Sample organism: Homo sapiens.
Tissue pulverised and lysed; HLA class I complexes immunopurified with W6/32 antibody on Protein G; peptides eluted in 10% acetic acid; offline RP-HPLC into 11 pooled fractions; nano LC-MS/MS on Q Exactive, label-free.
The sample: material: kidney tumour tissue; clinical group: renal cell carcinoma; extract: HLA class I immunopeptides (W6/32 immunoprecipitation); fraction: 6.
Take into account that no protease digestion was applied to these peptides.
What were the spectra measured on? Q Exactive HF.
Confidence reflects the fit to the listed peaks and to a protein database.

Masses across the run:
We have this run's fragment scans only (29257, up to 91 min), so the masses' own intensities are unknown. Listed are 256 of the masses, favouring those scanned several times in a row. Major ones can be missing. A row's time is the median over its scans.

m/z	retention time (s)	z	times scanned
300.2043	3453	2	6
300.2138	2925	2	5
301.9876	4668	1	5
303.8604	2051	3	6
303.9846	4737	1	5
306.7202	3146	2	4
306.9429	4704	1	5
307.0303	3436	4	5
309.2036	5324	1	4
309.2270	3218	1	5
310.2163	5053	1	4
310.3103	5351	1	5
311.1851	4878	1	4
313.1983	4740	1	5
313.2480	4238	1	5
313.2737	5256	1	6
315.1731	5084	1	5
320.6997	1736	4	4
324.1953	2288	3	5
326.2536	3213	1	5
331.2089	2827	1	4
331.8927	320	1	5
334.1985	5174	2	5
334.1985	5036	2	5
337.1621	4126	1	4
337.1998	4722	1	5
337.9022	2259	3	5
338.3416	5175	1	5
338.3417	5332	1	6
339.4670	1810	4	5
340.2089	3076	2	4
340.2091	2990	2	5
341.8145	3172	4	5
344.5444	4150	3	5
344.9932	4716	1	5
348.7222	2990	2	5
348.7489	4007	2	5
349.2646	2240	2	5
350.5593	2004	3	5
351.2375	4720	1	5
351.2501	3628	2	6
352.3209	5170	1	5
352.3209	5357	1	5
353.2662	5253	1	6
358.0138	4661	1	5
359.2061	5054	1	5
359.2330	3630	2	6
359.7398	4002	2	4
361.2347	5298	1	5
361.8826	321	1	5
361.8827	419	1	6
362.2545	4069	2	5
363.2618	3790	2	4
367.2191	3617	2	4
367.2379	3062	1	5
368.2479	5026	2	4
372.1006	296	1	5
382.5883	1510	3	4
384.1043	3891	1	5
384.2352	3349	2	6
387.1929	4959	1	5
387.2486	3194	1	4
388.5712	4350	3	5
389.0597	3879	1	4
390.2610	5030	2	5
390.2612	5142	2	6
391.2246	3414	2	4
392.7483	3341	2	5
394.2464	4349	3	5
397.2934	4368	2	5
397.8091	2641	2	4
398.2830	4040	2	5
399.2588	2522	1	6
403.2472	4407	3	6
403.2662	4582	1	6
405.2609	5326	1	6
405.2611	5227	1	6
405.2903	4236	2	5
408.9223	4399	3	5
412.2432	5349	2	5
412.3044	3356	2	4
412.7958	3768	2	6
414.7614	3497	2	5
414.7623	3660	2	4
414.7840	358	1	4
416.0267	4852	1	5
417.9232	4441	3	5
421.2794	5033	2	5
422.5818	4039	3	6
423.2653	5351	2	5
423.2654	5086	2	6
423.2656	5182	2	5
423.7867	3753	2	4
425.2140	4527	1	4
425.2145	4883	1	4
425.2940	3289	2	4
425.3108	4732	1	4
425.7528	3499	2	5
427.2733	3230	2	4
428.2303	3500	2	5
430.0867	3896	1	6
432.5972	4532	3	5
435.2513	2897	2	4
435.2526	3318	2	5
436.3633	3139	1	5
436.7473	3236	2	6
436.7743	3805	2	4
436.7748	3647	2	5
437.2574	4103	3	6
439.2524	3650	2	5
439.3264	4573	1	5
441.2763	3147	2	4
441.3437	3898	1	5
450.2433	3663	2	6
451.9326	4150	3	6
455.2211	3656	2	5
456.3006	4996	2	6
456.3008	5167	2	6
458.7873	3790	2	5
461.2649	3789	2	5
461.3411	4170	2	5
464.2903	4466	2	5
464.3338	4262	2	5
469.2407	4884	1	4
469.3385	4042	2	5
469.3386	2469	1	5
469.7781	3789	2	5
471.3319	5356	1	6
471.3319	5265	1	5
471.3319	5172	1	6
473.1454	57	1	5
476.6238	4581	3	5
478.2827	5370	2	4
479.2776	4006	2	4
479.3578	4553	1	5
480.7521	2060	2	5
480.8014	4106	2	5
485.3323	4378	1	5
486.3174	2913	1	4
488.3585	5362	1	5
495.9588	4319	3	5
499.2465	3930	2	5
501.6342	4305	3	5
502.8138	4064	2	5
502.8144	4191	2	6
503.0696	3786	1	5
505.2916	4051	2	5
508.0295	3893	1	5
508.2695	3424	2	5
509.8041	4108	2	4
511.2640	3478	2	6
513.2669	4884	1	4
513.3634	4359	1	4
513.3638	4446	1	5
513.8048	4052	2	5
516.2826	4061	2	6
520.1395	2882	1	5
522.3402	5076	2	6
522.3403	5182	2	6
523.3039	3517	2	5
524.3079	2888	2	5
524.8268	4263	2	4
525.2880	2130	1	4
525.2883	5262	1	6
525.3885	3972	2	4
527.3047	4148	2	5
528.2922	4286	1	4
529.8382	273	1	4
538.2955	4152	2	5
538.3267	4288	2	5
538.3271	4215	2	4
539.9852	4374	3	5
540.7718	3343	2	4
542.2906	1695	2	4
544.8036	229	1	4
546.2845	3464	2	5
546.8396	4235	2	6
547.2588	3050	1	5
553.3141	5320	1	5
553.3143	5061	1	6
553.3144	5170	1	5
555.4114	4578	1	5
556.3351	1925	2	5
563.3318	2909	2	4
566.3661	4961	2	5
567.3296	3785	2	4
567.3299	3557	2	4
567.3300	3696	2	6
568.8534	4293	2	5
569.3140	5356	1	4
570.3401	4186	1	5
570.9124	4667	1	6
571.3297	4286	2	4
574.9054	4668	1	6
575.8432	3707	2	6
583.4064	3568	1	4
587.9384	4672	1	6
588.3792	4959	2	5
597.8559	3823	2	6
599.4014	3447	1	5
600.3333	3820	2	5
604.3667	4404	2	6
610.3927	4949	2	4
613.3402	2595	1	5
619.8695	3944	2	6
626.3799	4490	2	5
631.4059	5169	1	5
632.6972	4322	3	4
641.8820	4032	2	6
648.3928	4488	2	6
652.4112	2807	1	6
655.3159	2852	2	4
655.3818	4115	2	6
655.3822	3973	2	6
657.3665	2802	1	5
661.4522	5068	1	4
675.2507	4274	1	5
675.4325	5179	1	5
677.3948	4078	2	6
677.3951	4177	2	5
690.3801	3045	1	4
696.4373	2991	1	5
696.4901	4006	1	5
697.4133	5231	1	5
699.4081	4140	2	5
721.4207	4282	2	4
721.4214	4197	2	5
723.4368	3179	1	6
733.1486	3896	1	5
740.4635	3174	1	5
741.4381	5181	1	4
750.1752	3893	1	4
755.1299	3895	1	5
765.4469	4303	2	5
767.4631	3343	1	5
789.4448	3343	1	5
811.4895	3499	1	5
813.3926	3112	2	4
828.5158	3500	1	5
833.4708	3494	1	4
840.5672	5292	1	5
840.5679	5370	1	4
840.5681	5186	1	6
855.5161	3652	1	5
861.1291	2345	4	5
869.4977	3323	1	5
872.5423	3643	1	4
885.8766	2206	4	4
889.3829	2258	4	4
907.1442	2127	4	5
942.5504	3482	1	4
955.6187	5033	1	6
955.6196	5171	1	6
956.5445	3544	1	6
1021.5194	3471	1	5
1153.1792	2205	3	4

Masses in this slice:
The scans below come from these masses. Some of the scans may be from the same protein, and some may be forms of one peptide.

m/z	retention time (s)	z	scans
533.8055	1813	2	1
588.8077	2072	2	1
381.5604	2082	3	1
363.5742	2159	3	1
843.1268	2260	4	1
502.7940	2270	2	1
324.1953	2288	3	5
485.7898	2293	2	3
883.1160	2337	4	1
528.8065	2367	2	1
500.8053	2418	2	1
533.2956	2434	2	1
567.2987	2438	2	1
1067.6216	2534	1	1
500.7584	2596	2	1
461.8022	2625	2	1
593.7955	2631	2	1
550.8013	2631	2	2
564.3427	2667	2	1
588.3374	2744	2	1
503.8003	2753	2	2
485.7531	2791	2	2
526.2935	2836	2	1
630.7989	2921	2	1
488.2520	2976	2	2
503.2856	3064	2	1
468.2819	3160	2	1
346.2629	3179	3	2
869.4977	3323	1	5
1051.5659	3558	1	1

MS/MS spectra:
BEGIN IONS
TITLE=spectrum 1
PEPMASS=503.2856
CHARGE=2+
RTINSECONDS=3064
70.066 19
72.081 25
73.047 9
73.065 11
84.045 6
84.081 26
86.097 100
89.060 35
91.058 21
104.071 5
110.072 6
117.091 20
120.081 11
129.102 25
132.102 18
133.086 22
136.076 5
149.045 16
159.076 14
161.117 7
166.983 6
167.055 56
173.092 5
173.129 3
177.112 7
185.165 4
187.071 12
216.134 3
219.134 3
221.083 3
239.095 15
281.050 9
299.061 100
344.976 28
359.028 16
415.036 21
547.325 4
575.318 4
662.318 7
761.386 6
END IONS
Top hit: DALSKM(+15.99)VII (95%)
Peak identities:
Imm-V 72.08
Imm-K-NH3 84.08
Imm-L/I 86.10
y1 132.10
a2 159.08
b2 187.07
b6 662.32
b7 761.39

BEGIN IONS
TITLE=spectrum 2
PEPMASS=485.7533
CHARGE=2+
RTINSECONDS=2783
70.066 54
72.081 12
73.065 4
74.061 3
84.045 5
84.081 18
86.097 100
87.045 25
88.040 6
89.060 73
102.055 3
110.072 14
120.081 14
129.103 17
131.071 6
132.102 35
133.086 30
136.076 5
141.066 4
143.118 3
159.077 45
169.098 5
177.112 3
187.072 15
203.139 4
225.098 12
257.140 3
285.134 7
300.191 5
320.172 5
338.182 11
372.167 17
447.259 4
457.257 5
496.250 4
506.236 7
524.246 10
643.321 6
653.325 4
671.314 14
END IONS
Top hit: DALSHFPAL (99%)
Peak identities:
Imm-P 70.07
Imm-L/I 86.10
a1 88.04
Imm-H 110.07
Imm-F 120.08
y1 132.10
a2 159.08
internal PA 169.10
b2 187.07
y2 203.14
internal SH 225.10
internal HF-CO 257.14
internal HF 285.13
y3 300.19
internal LSH-H2O 320.17
internal LSH 338.18
internal SHF 372.17
y4 447.26
a5 496.25
b5-H2O 506.24
b5 524.25
a6 643.32
b6 671.31

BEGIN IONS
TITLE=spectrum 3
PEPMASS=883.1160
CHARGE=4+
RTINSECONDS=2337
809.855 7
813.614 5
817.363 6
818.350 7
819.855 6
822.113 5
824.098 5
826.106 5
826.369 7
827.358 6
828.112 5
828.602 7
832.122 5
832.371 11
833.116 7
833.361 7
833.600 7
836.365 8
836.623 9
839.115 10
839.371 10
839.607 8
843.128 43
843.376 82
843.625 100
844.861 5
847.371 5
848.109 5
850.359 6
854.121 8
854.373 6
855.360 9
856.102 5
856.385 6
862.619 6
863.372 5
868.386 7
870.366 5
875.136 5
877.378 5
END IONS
Top hit: not identified

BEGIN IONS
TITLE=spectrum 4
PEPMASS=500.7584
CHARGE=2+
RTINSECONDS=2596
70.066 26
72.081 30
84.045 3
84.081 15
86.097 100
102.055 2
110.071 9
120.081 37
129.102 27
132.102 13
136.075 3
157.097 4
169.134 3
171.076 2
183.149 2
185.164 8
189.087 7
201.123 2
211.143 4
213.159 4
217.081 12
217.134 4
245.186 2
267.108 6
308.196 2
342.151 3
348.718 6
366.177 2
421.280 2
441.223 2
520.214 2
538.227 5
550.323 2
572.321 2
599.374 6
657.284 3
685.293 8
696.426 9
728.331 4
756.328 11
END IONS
Top hit: HEVGDFAIL (99%)
Peak identities:
Imm-V 72.08
Imm-E-H2O 84.05
Imm-L/I 86.10
Imm-E 102.06
Imm-H 110.07
Imm-F 120.08
internal VG-CO 129.10
y1 132.10
internal VG 157.10
y2 245.19
b2 267.11
b3 366.18
b5-H2O 520.21
b5 538.23
b6 685.29
a7 728.33
b7 756.33

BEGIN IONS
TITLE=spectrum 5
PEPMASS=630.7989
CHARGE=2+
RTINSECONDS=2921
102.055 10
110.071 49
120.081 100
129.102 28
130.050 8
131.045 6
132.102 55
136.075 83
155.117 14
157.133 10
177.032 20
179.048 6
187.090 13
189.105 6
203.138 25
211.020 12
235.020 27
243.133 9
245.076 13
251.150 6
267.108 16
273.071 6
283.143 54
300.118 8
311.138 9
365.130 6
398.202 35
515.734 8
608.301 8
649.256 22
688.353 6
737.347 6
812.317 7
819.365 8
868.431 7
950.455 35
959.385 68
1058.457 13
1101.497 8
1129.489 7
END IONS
Top hit: FYFDRDDVAL (99%)
Peak identities:
Imm-F 120.08
y1 132.10
Imm-Y 136.08
y2 203.14
a2 283.14
b2 311.14
y8 950.46
b7 959.39
b8 1058.46
a9 1101.50
b9 1129.49

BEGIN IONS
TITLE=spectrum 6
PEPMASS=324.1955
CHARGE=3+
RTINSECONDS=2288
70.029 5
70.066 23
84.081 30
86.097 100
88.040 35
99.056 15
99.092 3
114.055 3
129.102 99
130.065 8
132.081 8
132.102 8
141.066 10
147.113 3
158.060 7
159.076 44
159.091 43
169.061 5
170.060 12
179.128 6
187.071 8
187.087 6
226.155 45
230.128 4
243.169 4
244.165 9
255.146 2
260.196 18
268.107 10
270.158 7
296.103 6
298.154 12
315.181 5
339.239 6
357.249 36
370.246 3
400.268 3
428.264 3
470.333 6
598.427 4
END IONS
Top hit: DAWKLPKI (99%)
Peak identities:
Imm-P 70.07
Imm-K-NH3 84.08
Imm-L/I 86.10
a1 88.04
y1 132.10
a2 159.08
Imm-W 159.09
b2-H2O 169.06
y3 2+ 179.13
b2 187.07
internal PK 226.16
y2-NH3 243.17
y2 260.20
internal WK 315.18
y3-H2O 339.24
y3 357.25
internal WKL 428.26
y4 470.33
y5 598.43

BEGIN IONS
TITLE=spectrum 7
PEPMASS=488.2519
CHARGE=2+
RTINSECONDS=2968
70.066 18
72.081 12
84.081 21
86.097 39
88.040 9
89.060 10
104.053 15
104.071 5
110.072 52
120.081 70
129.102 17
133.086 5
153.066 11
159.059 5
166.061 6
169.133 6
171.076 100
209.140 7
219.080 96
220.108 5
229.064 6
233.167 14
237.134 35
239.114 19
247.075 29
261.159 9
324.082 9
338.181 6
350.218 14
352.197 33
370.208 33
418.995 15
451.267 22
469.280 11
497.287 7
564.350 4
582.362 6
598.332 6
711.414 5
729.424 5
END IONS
Top hit: DMFIVHTI (99%)
Peak identities:
Imm-V 72.08
Imm-L/I 86.10
a1 88.04
Imm-M 104.05
Imm-H 110.07
Imm-F 120.08
internal VH-CO 209.14
a2 219.08
b2-H2O 229.06
internal FI-CO 233.17
internal VH 237.13
internal HT 239.11
b2 247.08
internal FI 261.16
internal VHT 338.18
internal IVH 350.22
y3-H2O 352.20
y3 370.21
y4-H2O 451.27
y4 469.28
internal FIVH 497.29
y5-H2O 564.35
y5 582.36
y6-H2O 711.41
y6 729.42

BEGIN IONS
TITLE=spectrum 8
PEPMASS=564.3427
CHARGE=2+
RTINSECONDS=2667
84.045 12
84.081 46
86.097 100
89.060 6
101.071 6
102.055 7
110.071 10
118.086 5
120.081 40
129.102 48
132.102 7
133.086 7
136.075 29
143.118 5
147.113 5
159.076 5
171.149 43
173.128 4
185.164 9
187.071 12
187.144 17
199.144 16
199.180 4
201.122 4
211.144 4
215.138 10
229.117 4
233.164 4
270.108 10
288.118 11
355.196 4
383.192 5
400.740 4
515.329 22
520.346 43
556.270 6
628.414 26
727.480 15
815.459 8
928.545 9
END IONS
Top hit: GETLVIGVARL (99%)
Peak identities:
Imm-E-H2O 84.05
Imm-L/I 86.10
Imm-E 102.06
y1 132.10
a2 159.08
b2 187.07
b3-H2O 270.11
b3 288.12
b4-H2O 383.19
y5 515.33
y6 628.41
y7 727.48

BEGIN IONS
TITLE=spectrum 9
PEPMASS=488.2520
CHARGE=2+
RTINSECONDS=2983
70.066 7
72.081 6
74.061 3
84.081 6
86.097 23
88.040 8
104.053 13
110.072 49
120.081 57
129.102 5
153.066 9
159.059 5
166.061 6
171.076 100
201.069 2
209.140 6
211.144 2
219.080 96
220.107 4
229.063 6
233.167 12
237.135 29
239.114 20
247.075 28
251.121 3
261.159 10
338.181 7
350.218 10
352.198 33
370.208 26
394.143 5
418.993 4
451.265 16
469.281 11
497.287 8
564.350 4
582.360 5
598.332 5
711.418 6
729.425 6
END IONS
The same precursor as scan 7 and at about the same time. The peaks in common include scan 7's b2, y3, y4, y5 and y6.
Top hit: DMFIVHTI (98%)
Peak identities:
Imm-V 72.08
Imm-T 74.06
Imm-L/I 86.10
a1 88.04
Imm-M 104.05
Imm-H 110.07
Imm-F 120.08
internal VH-CO 209.14
a2 219.08
b2-H2O 229.06
internal VH 237.14
internal HT 239.11
b2 247.08
internal FI 261.16
internal VHT 338.18
internal IVH 350.22
y3-H2O 352.20
y3 370.21
b3 394.14
y4-H2O 451.27
y4 469.28
internal FIVH 497.29
y5-H2O 564.35
y5 582.36
y6-H2O 711.42
y6 729.43

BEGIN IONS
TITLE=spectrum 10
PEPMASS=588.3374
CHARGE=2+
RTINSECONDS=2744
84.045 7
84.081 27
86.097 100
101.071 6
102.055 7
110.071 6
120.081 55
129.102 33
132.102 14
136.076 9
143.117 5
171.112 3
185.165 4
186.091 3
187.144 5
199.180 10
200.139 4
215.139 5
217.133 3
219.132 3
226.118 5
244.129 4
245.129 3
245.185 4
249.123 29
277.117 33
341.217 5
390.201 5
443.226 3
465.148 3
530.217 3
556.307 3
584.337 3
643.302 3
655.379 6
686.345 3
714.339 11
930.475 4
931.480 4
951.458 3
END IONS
Top hit: FELVDKQALL (50%)
Peak identities:
Imm-E-H2O 84.05
Imm-K-NH3 84.08
Imm-L/I 86.10
Imm-Q 101.07
Imm-E 102.06
Imm-F 120.08
y1 132.10
internal DK 244.13
y2 245.19
a2 249.12
b2 277.12
b3 390.20
internal DKQA 443.23
b8 931.48

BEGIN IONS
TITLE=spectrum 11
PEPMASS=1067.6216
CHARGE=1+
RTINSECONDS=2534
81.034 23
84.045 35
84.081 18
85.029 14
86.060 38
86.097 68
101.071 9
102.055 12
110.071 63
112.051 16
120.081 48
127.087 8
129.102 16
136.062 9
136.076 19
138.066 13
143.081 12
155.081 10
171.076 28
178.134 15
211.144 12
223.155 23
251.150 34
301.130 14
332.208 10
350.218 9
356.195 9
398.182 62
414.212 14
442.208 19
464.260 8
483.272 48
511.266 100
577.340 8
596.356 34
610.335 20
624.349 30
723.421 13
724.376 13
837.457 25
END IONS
Top hit: IPYHIVNIV (95%)
Peak identities:
Imm-L/I 86.10
Imm-H 110.07
Imm-Y 136.08
b2 211.14
internal HIV 350.22
internal PYH 398.18
internal YHI 414.21
internal HIVN 464.26
a4 483.27
b4 511.27
a5 596.36
internal PYHIV 610.34
b5 624.35
b6 723.42
internal PYHIVN 724.38
b7 837.46

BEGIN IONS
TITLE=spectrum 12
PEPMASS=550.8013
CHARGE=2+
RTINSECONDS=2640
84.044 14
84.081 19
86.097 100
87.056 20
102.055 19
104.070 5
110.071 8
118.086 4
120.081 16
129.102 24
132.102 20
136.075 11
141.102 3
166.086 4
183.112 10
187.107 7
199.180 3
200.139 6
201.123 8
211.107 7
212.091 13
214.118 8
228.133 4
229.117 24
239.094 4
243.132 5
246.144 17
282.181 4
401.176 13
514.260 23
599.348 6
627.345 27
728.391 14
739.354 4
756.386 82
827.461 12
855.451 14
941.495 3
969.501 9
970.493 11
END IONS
Top hit: REDLLEVNL (99%)
Peak identities:
Imm-E-H2O 84.04
Imm-L/I 86.10
Imm-N 87.06
Imm-E 102.06
y1 132.10
internal VN 214.12
y2-H2O 228.13
y2-NH3 229.12
internal LE 243.13
y2 246.14
b3 401.18
b4 514.26
a5 599.35
b5 627.35
a6 728.39
b6-NH3 739.35
b6 756.39
a7 827.46
b7 855.45
a8 941.50
b8 969.50

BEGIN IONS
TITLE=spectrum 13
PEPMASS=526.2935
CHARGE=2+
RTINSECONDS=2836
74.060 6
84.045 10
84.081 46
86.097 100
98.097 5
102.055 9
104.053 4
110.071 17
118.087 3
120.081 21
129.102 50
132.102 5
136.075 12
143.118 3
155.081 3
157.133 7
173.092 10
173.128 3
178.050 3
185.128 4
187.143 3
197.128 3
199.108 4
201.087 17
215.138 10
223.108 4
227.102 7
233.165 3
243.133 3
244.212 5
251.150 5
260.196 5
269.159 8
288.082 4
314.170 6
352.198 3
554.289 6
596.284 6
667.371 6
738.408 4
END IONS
Top hit: AELALGLDHL (99%)
Peak identities:
Imm-E-H2O 84.05
Imm-L/I 86.10
Imm-E 102.06
Imm-H 110.07
y1 132.10
internal LA-CO 157.13
a2 173.09
internal LA 185.13
b2 201.09
internal EL-CO 215.14
internal EL 243.13
y2-H2O 251.15
y2 269.16
b3 314.17
y5 554.29
y6 667.37
y7 738.41

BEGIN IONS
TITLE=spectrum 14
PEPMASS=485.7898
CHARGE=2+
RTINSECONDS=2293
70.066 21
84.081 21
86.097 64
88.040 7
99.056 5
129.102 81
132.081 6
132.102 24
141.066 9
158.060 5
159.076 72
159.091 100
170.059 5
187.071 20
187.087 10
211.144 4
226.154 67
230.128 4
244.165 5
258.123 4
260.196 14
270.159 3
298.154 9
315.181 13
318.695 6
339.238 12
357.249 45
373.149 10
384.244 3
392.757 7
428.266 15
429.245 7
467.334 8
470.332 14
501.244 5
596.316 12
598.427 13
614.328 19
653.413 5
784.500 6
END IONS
The same neutral mass as scan 6, in a different charge state and at about the same time. Shared peaks include that scan's b2, y1, y2, y3, y4 and y5.
Top hit: DAWKLPKI (99%)
Peak identities:
Imm-P 70.07
Imm-K-NH3 84.08
Imm-L/I 86.10
a1 88.04
y1 132.10
a2 159.08
Imm-W 159.09
b2 187.07
internal LP 211.14
internal PK 226.15
internal AW-CO 230.13
internal AW 258.12
y2 260.20
internal WK 315.18
y3-H2O 339.24
y3 357.25
b3 373.15
y6-NH3 2+ 384.24
y6 2+ 392.76
internal WKL 428.27
internal KLPK 467.33
y4 470.33
b4 501.24
b5-H2O 596.32
y5 598.43
b5 614.33
y6 784.50

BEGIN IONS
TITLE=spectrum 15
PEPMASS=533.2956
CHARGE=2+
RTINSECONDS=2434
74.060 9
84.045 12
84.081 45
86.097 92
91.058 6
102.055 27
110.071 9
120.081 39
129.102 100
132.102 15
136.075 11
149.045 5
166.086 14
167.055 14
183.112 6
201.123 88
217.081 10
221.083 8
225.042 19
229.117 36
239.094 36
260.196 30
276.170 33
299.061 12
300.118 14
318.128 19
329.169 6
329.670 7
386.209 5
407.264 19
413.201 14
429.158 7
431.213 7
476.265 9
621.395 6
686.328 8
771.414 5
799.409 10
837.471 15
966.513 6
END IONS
Top hit: VESETIFKL (99%)
Peak identities:
Imm-T 74.06
Imm-E-H2O 84.05
Imm-K-NH3 84.08
Imm-L/I 86.10
Imm-E 102.06
Imm-F 120.08
y1 132.10
a2 201.12
internal ES 217.08
b2 229.12
y2 260.20
internal FK 276.17
internal SET-H2O 300.12
internal SET 318.13
y3 407.26
internal SETI 431.21
y5 621.40
y7 837.47
y8 966.51

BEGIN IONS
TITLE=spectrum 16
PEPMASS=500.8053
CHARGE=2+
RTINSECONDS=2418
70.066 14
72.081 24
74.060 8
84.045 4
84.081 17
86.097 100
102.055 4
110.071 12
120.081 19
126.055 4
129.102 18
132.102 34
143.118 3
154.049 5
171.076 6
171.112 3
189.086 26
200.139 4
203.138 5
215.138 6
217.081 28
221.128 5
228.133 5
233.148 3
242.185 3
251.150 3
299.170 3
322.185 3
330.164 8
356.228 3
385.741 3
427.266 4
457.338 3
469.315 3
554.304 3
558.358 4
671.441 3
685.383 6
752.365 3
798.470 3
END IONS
Top hit: SEILKNLAL (99%)
Peak identities:
Imm-E-H2O 84.05
Imm-K-NH3 84.08
Imm-L/I 86.10
Imm-E 102.06
y1 132.10
a2 189.09
internal NL-CO 200.14
y2 203.14
b2 217.08
internal NL 228.13
internal LK 242.19
internal NLA 299.17
b3 330.16
internal LKN 356.23
internal KNLA 427.27
y5 558.36
y6 671.44
b6 685.38
b7 798.47

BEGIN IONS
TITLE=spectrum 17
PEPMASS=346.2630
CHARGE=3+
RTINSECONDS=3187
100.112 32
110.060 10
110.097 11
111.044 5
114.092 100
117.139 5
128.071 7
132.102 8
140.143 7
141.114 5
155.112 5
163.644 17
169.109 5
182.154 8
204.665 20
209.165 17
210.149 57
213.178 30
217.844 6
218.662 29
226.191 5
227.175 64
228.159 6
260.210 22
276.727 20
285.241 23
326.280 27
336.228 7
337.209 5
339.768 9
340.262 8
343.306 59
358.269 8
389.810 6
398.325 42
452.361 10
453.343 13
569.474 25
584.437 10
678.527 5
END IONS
Top hit: LLLLLLLLL (25%); alternatively LLILILLLL (5%); alternatively LILILLLLL (5%); alternatively LLLLLLLLI (5%)
Leucine and isoleucine cannot be told apart here.
Peak identities, taking the likeliest candidate:
y1-H2O 114.09
y1 132.10
b2-H2O 209.17
b2 227.18
b3 340.26
y3 358.27
b4 453.34
y5 584.44

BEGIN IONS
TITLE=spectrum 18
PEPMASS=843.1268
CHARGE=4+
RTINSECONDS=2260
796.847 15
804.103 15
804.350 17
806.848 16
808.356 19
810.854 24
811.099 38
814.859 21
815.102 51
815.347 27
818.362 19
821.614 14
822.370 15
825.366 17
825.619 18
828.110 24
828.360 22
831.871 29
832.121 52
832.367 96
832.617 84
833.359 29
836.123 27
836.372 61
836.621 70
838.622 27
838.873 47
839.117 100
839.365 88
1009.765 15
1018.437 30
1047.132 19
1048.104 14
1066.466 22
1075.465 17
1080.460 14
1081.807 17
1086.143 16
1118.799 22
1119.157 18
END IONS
Top hit: unknown

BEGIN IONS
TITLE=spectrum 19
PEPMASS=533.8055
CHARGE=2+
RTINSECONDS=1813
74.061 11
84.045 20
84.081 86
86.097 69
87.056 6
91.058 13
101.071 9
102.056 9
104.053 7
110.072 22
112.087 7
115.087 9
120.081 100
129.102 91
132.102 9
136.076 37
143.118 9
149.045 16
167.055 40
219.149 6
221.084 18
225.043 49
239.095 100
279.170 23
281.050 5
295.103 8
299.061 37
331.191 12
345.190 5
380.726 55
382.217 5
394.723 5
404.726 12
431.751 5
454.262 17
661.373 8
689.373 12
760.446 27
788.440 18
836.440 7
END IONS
Top hit: REKFGAVFL (90%)
Peak identities:
Imm-E-H2O 84.05
Imm-K-NH3 84.08
Imm-L/I 86.10
Imm-E 102.06
Imm-R-NH3 112.09
Imm-F 120.08
y1 132.10
y2 279.17
b6 2+ 345.19
b7 2+ 394.72
a6 661.37
b6 689.37
a7 760.45
b7 788.44

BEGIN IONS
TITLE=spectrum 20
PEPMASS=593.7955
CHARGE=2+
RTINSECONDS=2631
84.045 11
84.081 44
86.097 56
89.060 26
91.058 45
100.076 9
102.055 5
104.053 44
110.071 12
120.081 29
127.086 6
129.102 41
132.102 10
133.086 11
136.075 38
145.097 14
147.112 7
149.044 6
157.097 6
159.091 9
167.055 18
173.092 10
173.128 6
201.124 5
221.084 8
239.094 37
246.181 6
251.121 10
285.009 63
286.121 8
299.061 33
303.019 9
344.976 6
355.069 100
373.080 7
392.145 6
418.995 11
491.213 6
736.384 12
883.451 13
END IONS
Top hit: ATMFFDEVVK (99%)
Peak identities:
Imm-E-H2O 84.05
Imm-K-NH3 84.08
Imm-E 102.06
Imm-M 104.05
Imm-F 120.08
y1-H2O 129.10
a2 145.10
y1 147.11
b2 173.09
y2 246.18
b3-H2O 286.12
y6 736.38
y7 883.45

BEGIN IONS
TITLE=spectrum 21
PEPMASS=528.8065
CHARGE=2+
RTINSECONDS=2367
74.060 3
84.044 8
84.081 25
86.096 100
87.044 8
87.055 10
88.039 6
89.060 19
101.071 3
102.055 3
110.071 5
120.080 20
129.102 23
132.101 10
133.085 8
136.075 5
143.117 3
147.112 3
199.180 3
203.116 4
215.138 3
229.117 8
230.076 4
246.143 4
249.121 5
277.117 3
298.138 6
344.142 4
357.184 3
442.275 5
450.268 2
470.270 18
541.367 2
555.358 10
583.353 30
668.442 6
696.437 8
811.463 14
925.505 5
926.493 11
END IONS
Top hit: REAIILDNL (99%)
Peak identities:
Imm-E-H2O 84.04
Imm-L/I 86.10
Imm-N 87.06
Imm-D 88.04
Imm-E 102.06
y1 132.10
y2-NH3 229.12
internal DN 230.08
y2 246.14
y3-NH3 344.14
b3 357.18
a4 442.28
b4 470.27
a5 555.36
b5 583.35
a6 668.44
b6 696.44
b7 811.46
b8 925.51

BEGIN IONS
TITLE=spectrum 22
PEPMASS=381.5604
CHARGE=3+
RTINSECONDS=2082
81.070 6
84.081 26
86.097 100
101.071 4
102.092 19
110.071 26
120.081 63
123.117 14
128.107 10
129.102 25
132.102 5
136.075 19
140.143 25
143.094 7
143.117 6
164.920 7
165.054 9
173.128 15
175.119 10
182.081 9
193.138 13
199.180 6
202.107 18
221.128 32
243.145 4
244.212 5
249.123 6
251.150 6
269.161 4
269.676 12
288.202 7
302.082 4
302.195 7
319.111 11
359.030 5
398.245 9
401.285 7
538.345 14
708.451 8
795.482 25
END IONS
Top hit: VTFSGIHLLR (99%)
Peak identities:
Imm-L/I 86.10
Imm-H 110.07
Imm-F 120.08
a2 173.13
y1 175.12
internal TF-CO 221.13
internal TF 249.12
internal IH 251.15
y4 2+ 269.68
y2 288.20
y7 2+ 398.25
y3 401.29
y4 538.35
y6 708.45
y7 795.48

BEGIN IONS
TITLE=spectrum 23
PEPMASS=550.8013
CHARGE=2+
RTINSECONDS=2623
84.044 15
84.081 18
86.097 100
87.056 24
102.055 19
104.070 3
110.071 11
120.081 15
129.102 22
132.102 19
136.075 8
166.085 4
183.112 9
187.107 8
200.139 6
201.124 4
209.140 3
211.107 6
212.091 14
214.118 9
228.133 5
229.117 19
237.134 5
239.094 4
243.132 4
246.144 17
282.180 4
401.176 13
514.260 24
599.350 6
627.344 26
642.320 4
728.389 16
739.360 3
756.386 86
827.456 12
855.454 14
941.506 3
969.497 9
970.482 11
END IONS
Same precursor as scan 12 and at about the same time. Recurring here: that scan's b3, b4, b5, b6, b7, b8, y1 and y2.
Top hit: REDLLEVNL (99%)
Peak identities:
Imm-E-H2O 84.04
Imm-L/I 86.10
Imm-N 87.06
Imm-E 102.06
y1 132.10
internal VN 214.12
y2-H2O 228.13
y2-NH3 229.12
internal LE 243.13
y2 246.14
b3 401.18
b4 514.26
a5 599.35
b5 627.34
a6 728.39
b6-NH3 739.36
b6 756.39
a7 827.46
b7 855.45
a8 941.51
b8 969.50

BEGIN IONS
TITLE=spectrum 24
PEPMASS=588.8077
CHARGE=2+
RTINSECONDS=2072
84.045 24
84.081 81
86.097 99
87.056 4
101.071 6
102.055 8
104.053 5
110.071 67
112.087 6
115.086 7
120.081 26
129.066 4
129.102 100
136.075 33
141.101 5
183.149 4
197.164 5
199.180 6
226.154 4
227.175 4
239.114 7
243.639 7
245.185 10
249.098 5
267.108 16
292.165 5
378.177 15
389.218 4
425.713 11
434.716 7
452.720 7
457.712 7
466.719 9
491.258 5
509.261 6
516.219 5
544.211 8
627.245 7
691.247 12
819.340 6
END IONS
Top hit: HENYM(+15.99)KILL (99%)
Peak identities:
Imm-E-H2O 84.05
Imm-K-NH3 84.08
Imm-L/I 86.10
Imm-N 87.06
Imm-E 102.06
Imm-M 104.05
Imm-H 110.07
Imm-Y 136.08
y2-H2O 227.18
a2 239.11
y2 245.19
b2-H2O 249.10
b2 267.11
internal M(+15.99)KI 389.22
b7-H2O 2+ 457.71
b7 2+ 466.72
a4 516.22
b4 544.21
b5-CH4SO 627.25
b5 691.25
b6 819.34

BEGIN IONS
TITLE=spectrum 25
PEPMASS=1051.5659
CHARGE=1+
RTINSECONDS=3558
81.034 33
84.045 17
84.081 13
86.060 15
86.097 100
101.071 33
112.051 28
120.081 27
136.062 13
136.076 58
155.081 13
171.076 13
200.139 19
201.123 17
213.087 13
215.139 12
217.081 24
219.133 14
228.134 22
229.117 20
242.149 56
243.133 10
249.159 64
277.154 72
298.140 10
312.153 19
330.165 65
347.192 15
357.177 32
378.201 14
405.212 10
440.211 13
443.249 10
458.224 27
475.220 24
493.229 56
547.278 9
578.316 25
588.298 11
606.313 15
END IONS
Top hit: YLTDLQVSL (98%)
Peak identities:
Imm-Q-NH3 84.05
Imm-L/I 86.10
Imm-Q 101.07
Imm-Y 136.08
internal QV-CO 200.14
y2-H2O 201.12
internal LT 215.14
internal TD 217.08
y2 219.13
internal QV 228.13
internal DL 229.12
internal LQ 242.15
a2 249.16
b2 277.15
internal LTD-H2O 312.15
internal LTD 330.17
internal DLQ 357.18
b3 378.20
internal LTDL 443.25
internal TDLQ 458.22
b4-H2O 475.22
b4 493.23
a5 578.32
b5-H2O 588.30
b5 606.31

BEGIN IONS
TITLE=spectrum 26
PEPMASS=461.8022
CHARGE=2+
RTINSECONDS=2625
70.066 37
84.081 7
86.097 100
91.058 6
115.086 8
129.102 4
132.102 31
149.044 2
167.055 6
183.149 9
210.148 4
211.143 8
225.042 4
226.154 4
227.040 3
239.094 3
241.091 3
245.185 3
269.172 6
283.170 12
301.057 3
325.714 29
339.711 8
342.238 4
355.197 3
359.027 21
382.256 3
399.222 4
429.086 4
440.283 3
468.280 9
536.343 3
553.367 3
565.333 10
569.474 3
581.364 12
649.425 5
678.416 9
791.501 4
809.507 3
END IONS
Top hit: LPKELPLI (80%); alternatively LPSIGIPLL (10%); alternatively LKEPPIII (5%)
The fragments do not clearly separate these candidates.
Peak identities, taking the likeliest candidate:
Imm-P 70.07
Imm-K-NH3 84.08
Imm-L/I 86.10
y1 132.10
a2 183.15
b2 211.14
internal PK 226.15
y2 245.19
b6 2+ 339.71
y3 342.24
internal PKE 355.20
a4 440.28
b4 468.28
a5 553.37
internal PKELP 565.33
b5 581.36
b6 678.42
b7 791.50
y7 809.51

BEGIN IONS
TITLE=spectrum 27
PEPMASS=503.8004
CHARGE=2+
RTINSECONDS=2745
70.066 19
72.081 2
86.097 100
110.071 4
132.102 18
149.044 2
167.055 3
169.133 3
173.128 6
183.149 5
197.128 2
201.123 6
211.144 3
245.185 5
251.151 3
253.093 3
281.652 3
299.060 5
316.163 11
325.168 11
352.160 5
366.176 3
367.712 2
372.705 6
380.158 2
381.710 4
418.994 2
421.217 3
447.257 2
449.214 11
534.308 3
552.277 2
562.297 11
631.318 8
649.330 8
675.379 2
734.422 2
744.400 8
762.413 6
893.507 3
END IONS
Top hit: LPDHVSIIL (60%); alternatively PVDHISLIL (25%)
The fragments do not clearly separate these candidates.
Peak identities, taking the likeliest candidate:
Imm-P 70.07
Imm-V 72.08
Imm-L/I 86.10
Imm-H 110.07
y1 132.10
internal SI-CO 173.13
a2 183.15
internal SI 201.12
b2 211.14
y2 245.19
internal DH 253.09
b5 2+ 281.65
b6-H2O 2+ 316.16
b6 2+ 325.17
internal DHV 352.16
b7-H2O 2+ 372.71
b7 2+ 381.71
y8 2+ 447.26
internal PDHV 449.21
b5 562.30
b6-H2O 631.32
b6 649.33
a7 734.42
b7-H2O 744.40
b7 762.41
y8 893.51

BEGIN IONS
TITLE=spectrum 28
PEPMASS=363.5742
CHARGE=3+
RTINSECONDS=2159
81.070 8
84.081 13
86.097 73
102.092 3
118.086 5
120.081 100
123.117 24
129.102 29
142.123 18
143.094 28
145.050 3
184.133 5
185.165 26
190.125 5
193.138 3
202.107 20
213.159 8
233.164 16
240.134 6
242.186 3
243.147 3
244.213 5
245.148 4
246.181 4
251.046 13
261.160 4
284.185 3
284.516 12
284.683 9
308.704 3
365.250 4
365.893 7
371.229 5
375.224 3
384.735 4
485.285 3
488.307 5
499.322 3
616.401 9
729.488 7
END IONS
Top hit: FLVIKLEKV (99%)
Peak identities:
Imm-K-NH3 84.08
Imm-L/I 86.10
y1 118.09
Imm-F 120.08
internal LV-CO 185.17
internal LV 213.16
a2 233.16
internal IK 242.19
b2-H2O 243.15
y2 246.18
b2 261.16
y5 2+ 308.70
y6 2+ 365.25
internal KLE 371.23
y3 375.22
y4 488.31
internal KLEK 499.32
y5 616.40
y6 729.49

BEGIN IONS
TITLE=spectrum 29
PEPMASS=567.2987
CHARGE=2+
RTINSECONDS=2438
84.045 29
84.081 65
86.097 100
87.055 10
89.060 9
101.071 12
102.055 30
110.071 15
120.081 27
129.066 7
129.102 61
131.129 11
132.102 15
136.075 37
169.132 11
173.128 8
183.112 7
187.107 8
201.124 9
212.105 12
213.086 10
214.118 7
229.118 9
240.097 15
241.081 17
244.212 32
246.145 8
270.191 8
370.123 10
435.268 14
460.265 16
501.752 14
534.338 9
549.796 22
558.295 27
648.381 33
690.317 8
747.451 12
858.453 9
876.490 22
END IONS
Top hit: QEEVNVFRL (99%)
Peak identities:
Imm-E-H2O 84.05
Imm-L/I 86.10
Imm-N 87.06
a1 101.07
Imm-E 102.06
Imm-F 120.08
y1 132.10
internal EV-CO 201.12
internal VN 214.12
internal EV 229.12
b2-H2O 240.10
b2-NH3 241.08
y2-H2O 270.19
b3-NH3 370.12
y3 435.27
b8 2+ 501.75
y4 534.34
prec-H2O 2+ 558.30
y5 648.38
y6 747.45
y7 876.49

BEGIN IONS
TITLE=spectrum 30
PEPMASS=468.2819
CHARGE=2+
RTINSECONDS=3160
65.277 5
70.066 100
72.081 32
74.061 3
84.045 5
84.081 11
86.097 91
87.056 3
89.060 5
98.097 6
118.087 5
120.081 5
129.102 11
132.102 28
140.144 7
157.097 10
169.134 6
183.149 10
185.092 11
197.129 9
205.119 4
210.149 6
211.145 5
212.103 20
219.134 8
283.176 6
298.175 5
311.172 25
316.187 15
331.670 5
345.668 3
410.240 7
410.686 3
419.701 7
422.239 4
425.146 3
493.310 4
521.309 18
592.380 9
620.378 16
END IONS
Top hit: unknown

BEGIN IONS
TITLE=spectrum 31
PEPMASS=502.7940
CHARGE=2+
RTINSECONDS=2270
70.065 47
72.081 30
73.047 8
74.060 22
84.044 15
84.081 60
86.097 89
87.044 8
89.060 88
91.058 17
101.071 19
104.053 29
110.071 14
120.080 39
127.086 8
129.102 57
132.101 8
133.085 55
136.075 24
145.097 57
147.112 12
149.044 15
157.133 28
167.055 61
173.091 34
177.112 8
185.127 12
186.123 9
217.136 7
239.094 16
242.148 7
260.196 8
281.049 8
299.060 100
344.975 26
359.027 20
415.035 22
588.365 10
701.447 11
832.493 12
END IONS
Top hit: TAMLQSLLK (99%)
Peak identities:
a1 74.06
Imm-Q-NH3 84.04
Imm-K-NH3 84.08
Imm-L/I 86.10
Imm-Q 101.07
Imm-M 104.05
y1-H2O 129.10
a2 145.10
y1 147.11
b2 173.09
y2 260.20
y5 588.37
y6 701.45
y7 832.49

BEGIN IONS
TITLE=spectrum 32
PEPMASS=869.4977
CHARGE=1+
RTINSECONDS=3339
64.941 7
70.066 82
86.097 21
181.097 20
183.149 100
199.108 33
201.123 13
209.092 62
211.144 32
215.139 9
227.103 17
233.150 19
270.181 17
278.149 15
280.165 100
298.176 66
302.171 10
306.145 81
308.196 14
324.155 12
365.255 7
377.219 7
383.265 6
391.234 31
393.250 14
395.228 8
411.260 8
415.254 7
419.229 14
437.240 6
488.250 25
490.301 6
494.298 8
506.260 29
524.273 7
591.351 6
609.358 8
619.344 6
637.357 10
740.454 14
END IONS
Top hit: EPPLSLTI (99%)
Peak identities:
Imm-P 70.07
Imm-L/I 86.10
a2 199.11
y2-H2O 215.14
b2 227.10
y2 233.15
internal PLS-H2O 280.17
internal PLS 298.18
internal SLT 302.17
internal PPL 308.20
b3 324.16
internal PPLS 395.23
internal PLSL 411.26
y4-H2O 415.25
b4-H2O 419.23
b4 437.24
b5-H2O 506.26
b5 524.27
a6 609.36
b6-H2O 619.34
b6 637.36
y7 740.45

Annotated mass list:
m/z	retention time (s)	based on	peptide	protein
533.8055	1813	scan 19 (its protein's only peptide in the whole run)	REKFGAVFL	WDR1 (rests on one peptide)
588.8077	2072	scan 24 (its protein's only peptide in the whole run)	HENYM(+15.99)KILL	PCMTD1 (rests on one peptide)
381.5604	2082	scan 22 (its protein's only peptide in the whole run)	VTFSGIHLLR	GTPBP8 (rests on one peptide)
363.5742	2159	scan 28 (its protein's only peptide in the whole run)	FLVIKLEKV	DOCK7 (or a close relative) (rests on one peptide)
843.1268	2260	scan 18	not assigned	-
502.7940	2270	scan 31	TAMLQSLLK	MYO6
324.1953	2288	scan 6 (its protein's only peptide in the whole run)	DAWKLPKI	CYBB (rests on one peptide)
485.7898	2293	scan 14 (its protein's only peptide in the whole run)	DAWKLPKI	CYBB (rests on one peptide)
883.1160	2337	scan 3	not assigned	-
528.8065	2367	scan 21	REAIILDNL	SYNE2
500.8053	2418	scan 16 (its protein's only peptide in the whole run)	SEILKNLAL	NCKAP1 (rests on one peptide)
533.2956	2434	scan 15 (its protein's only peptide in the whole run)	VESETIFKL	FRMD4B (rests on one peptide)
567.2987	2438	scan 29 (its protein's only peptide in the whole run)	QEEVNVFRL	DDX46 (rests on one peptide)
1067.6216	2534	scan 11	IPYHIVNIV	SARS1
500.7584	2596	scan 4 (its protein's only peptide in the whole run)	HEVGDFAIL	SLC39A7 (or a close relative) (rests on one peptide)
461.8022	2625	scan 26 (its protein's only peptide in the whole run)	LPKELPLI (uncertain)	MIER2, if the peptide is right (rests on one peptide)
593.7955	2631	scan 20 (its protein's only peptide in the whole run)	ATMFFDEVVK	COQ10A (rests on one peptide)
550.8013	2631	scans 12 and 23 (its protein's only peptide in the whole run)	REDLLEVNL	PCDHA6 (rests on one peptide)
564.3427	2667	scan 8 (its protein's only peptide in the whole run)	GETLVIGVARL	PKHD1 (rests on one peptide)
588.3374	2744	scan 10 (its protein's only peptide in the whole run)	FELVDKQALL (uncertain)	ZNF148, if the peptide is right (rests on one peptide)
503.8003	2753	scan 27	LPDHVSIIL (uncertain)	-
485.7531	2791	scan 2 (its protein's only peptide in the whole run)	DALSHFPAL	KPNA4 (rests on one peptide)
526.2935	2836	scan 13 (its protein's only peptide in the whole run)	AELALGLDHL	RPS6KA1 (rests on one peptide)
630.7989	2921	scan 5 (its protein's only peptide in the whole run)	FYFDRDDVAL	FTL (rests on one peptide)
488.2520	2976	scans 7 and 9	DMFIVHTI	ACTN4
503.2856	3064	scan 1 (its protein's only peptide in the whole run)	DALSKM(+15.99)VII	SRRD (rests on one peptide)
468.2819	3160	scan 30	not assigned	-
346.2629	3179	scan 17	LLLLLLLLL (only a guess)	SYNE2 (or a close relative), if the peptide is right
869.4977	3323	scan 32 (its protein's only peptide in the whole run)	EPPLSLTI	ILF3 (rests on one peptide)
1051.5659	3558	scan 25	YLTDLQVSL	NFE2L3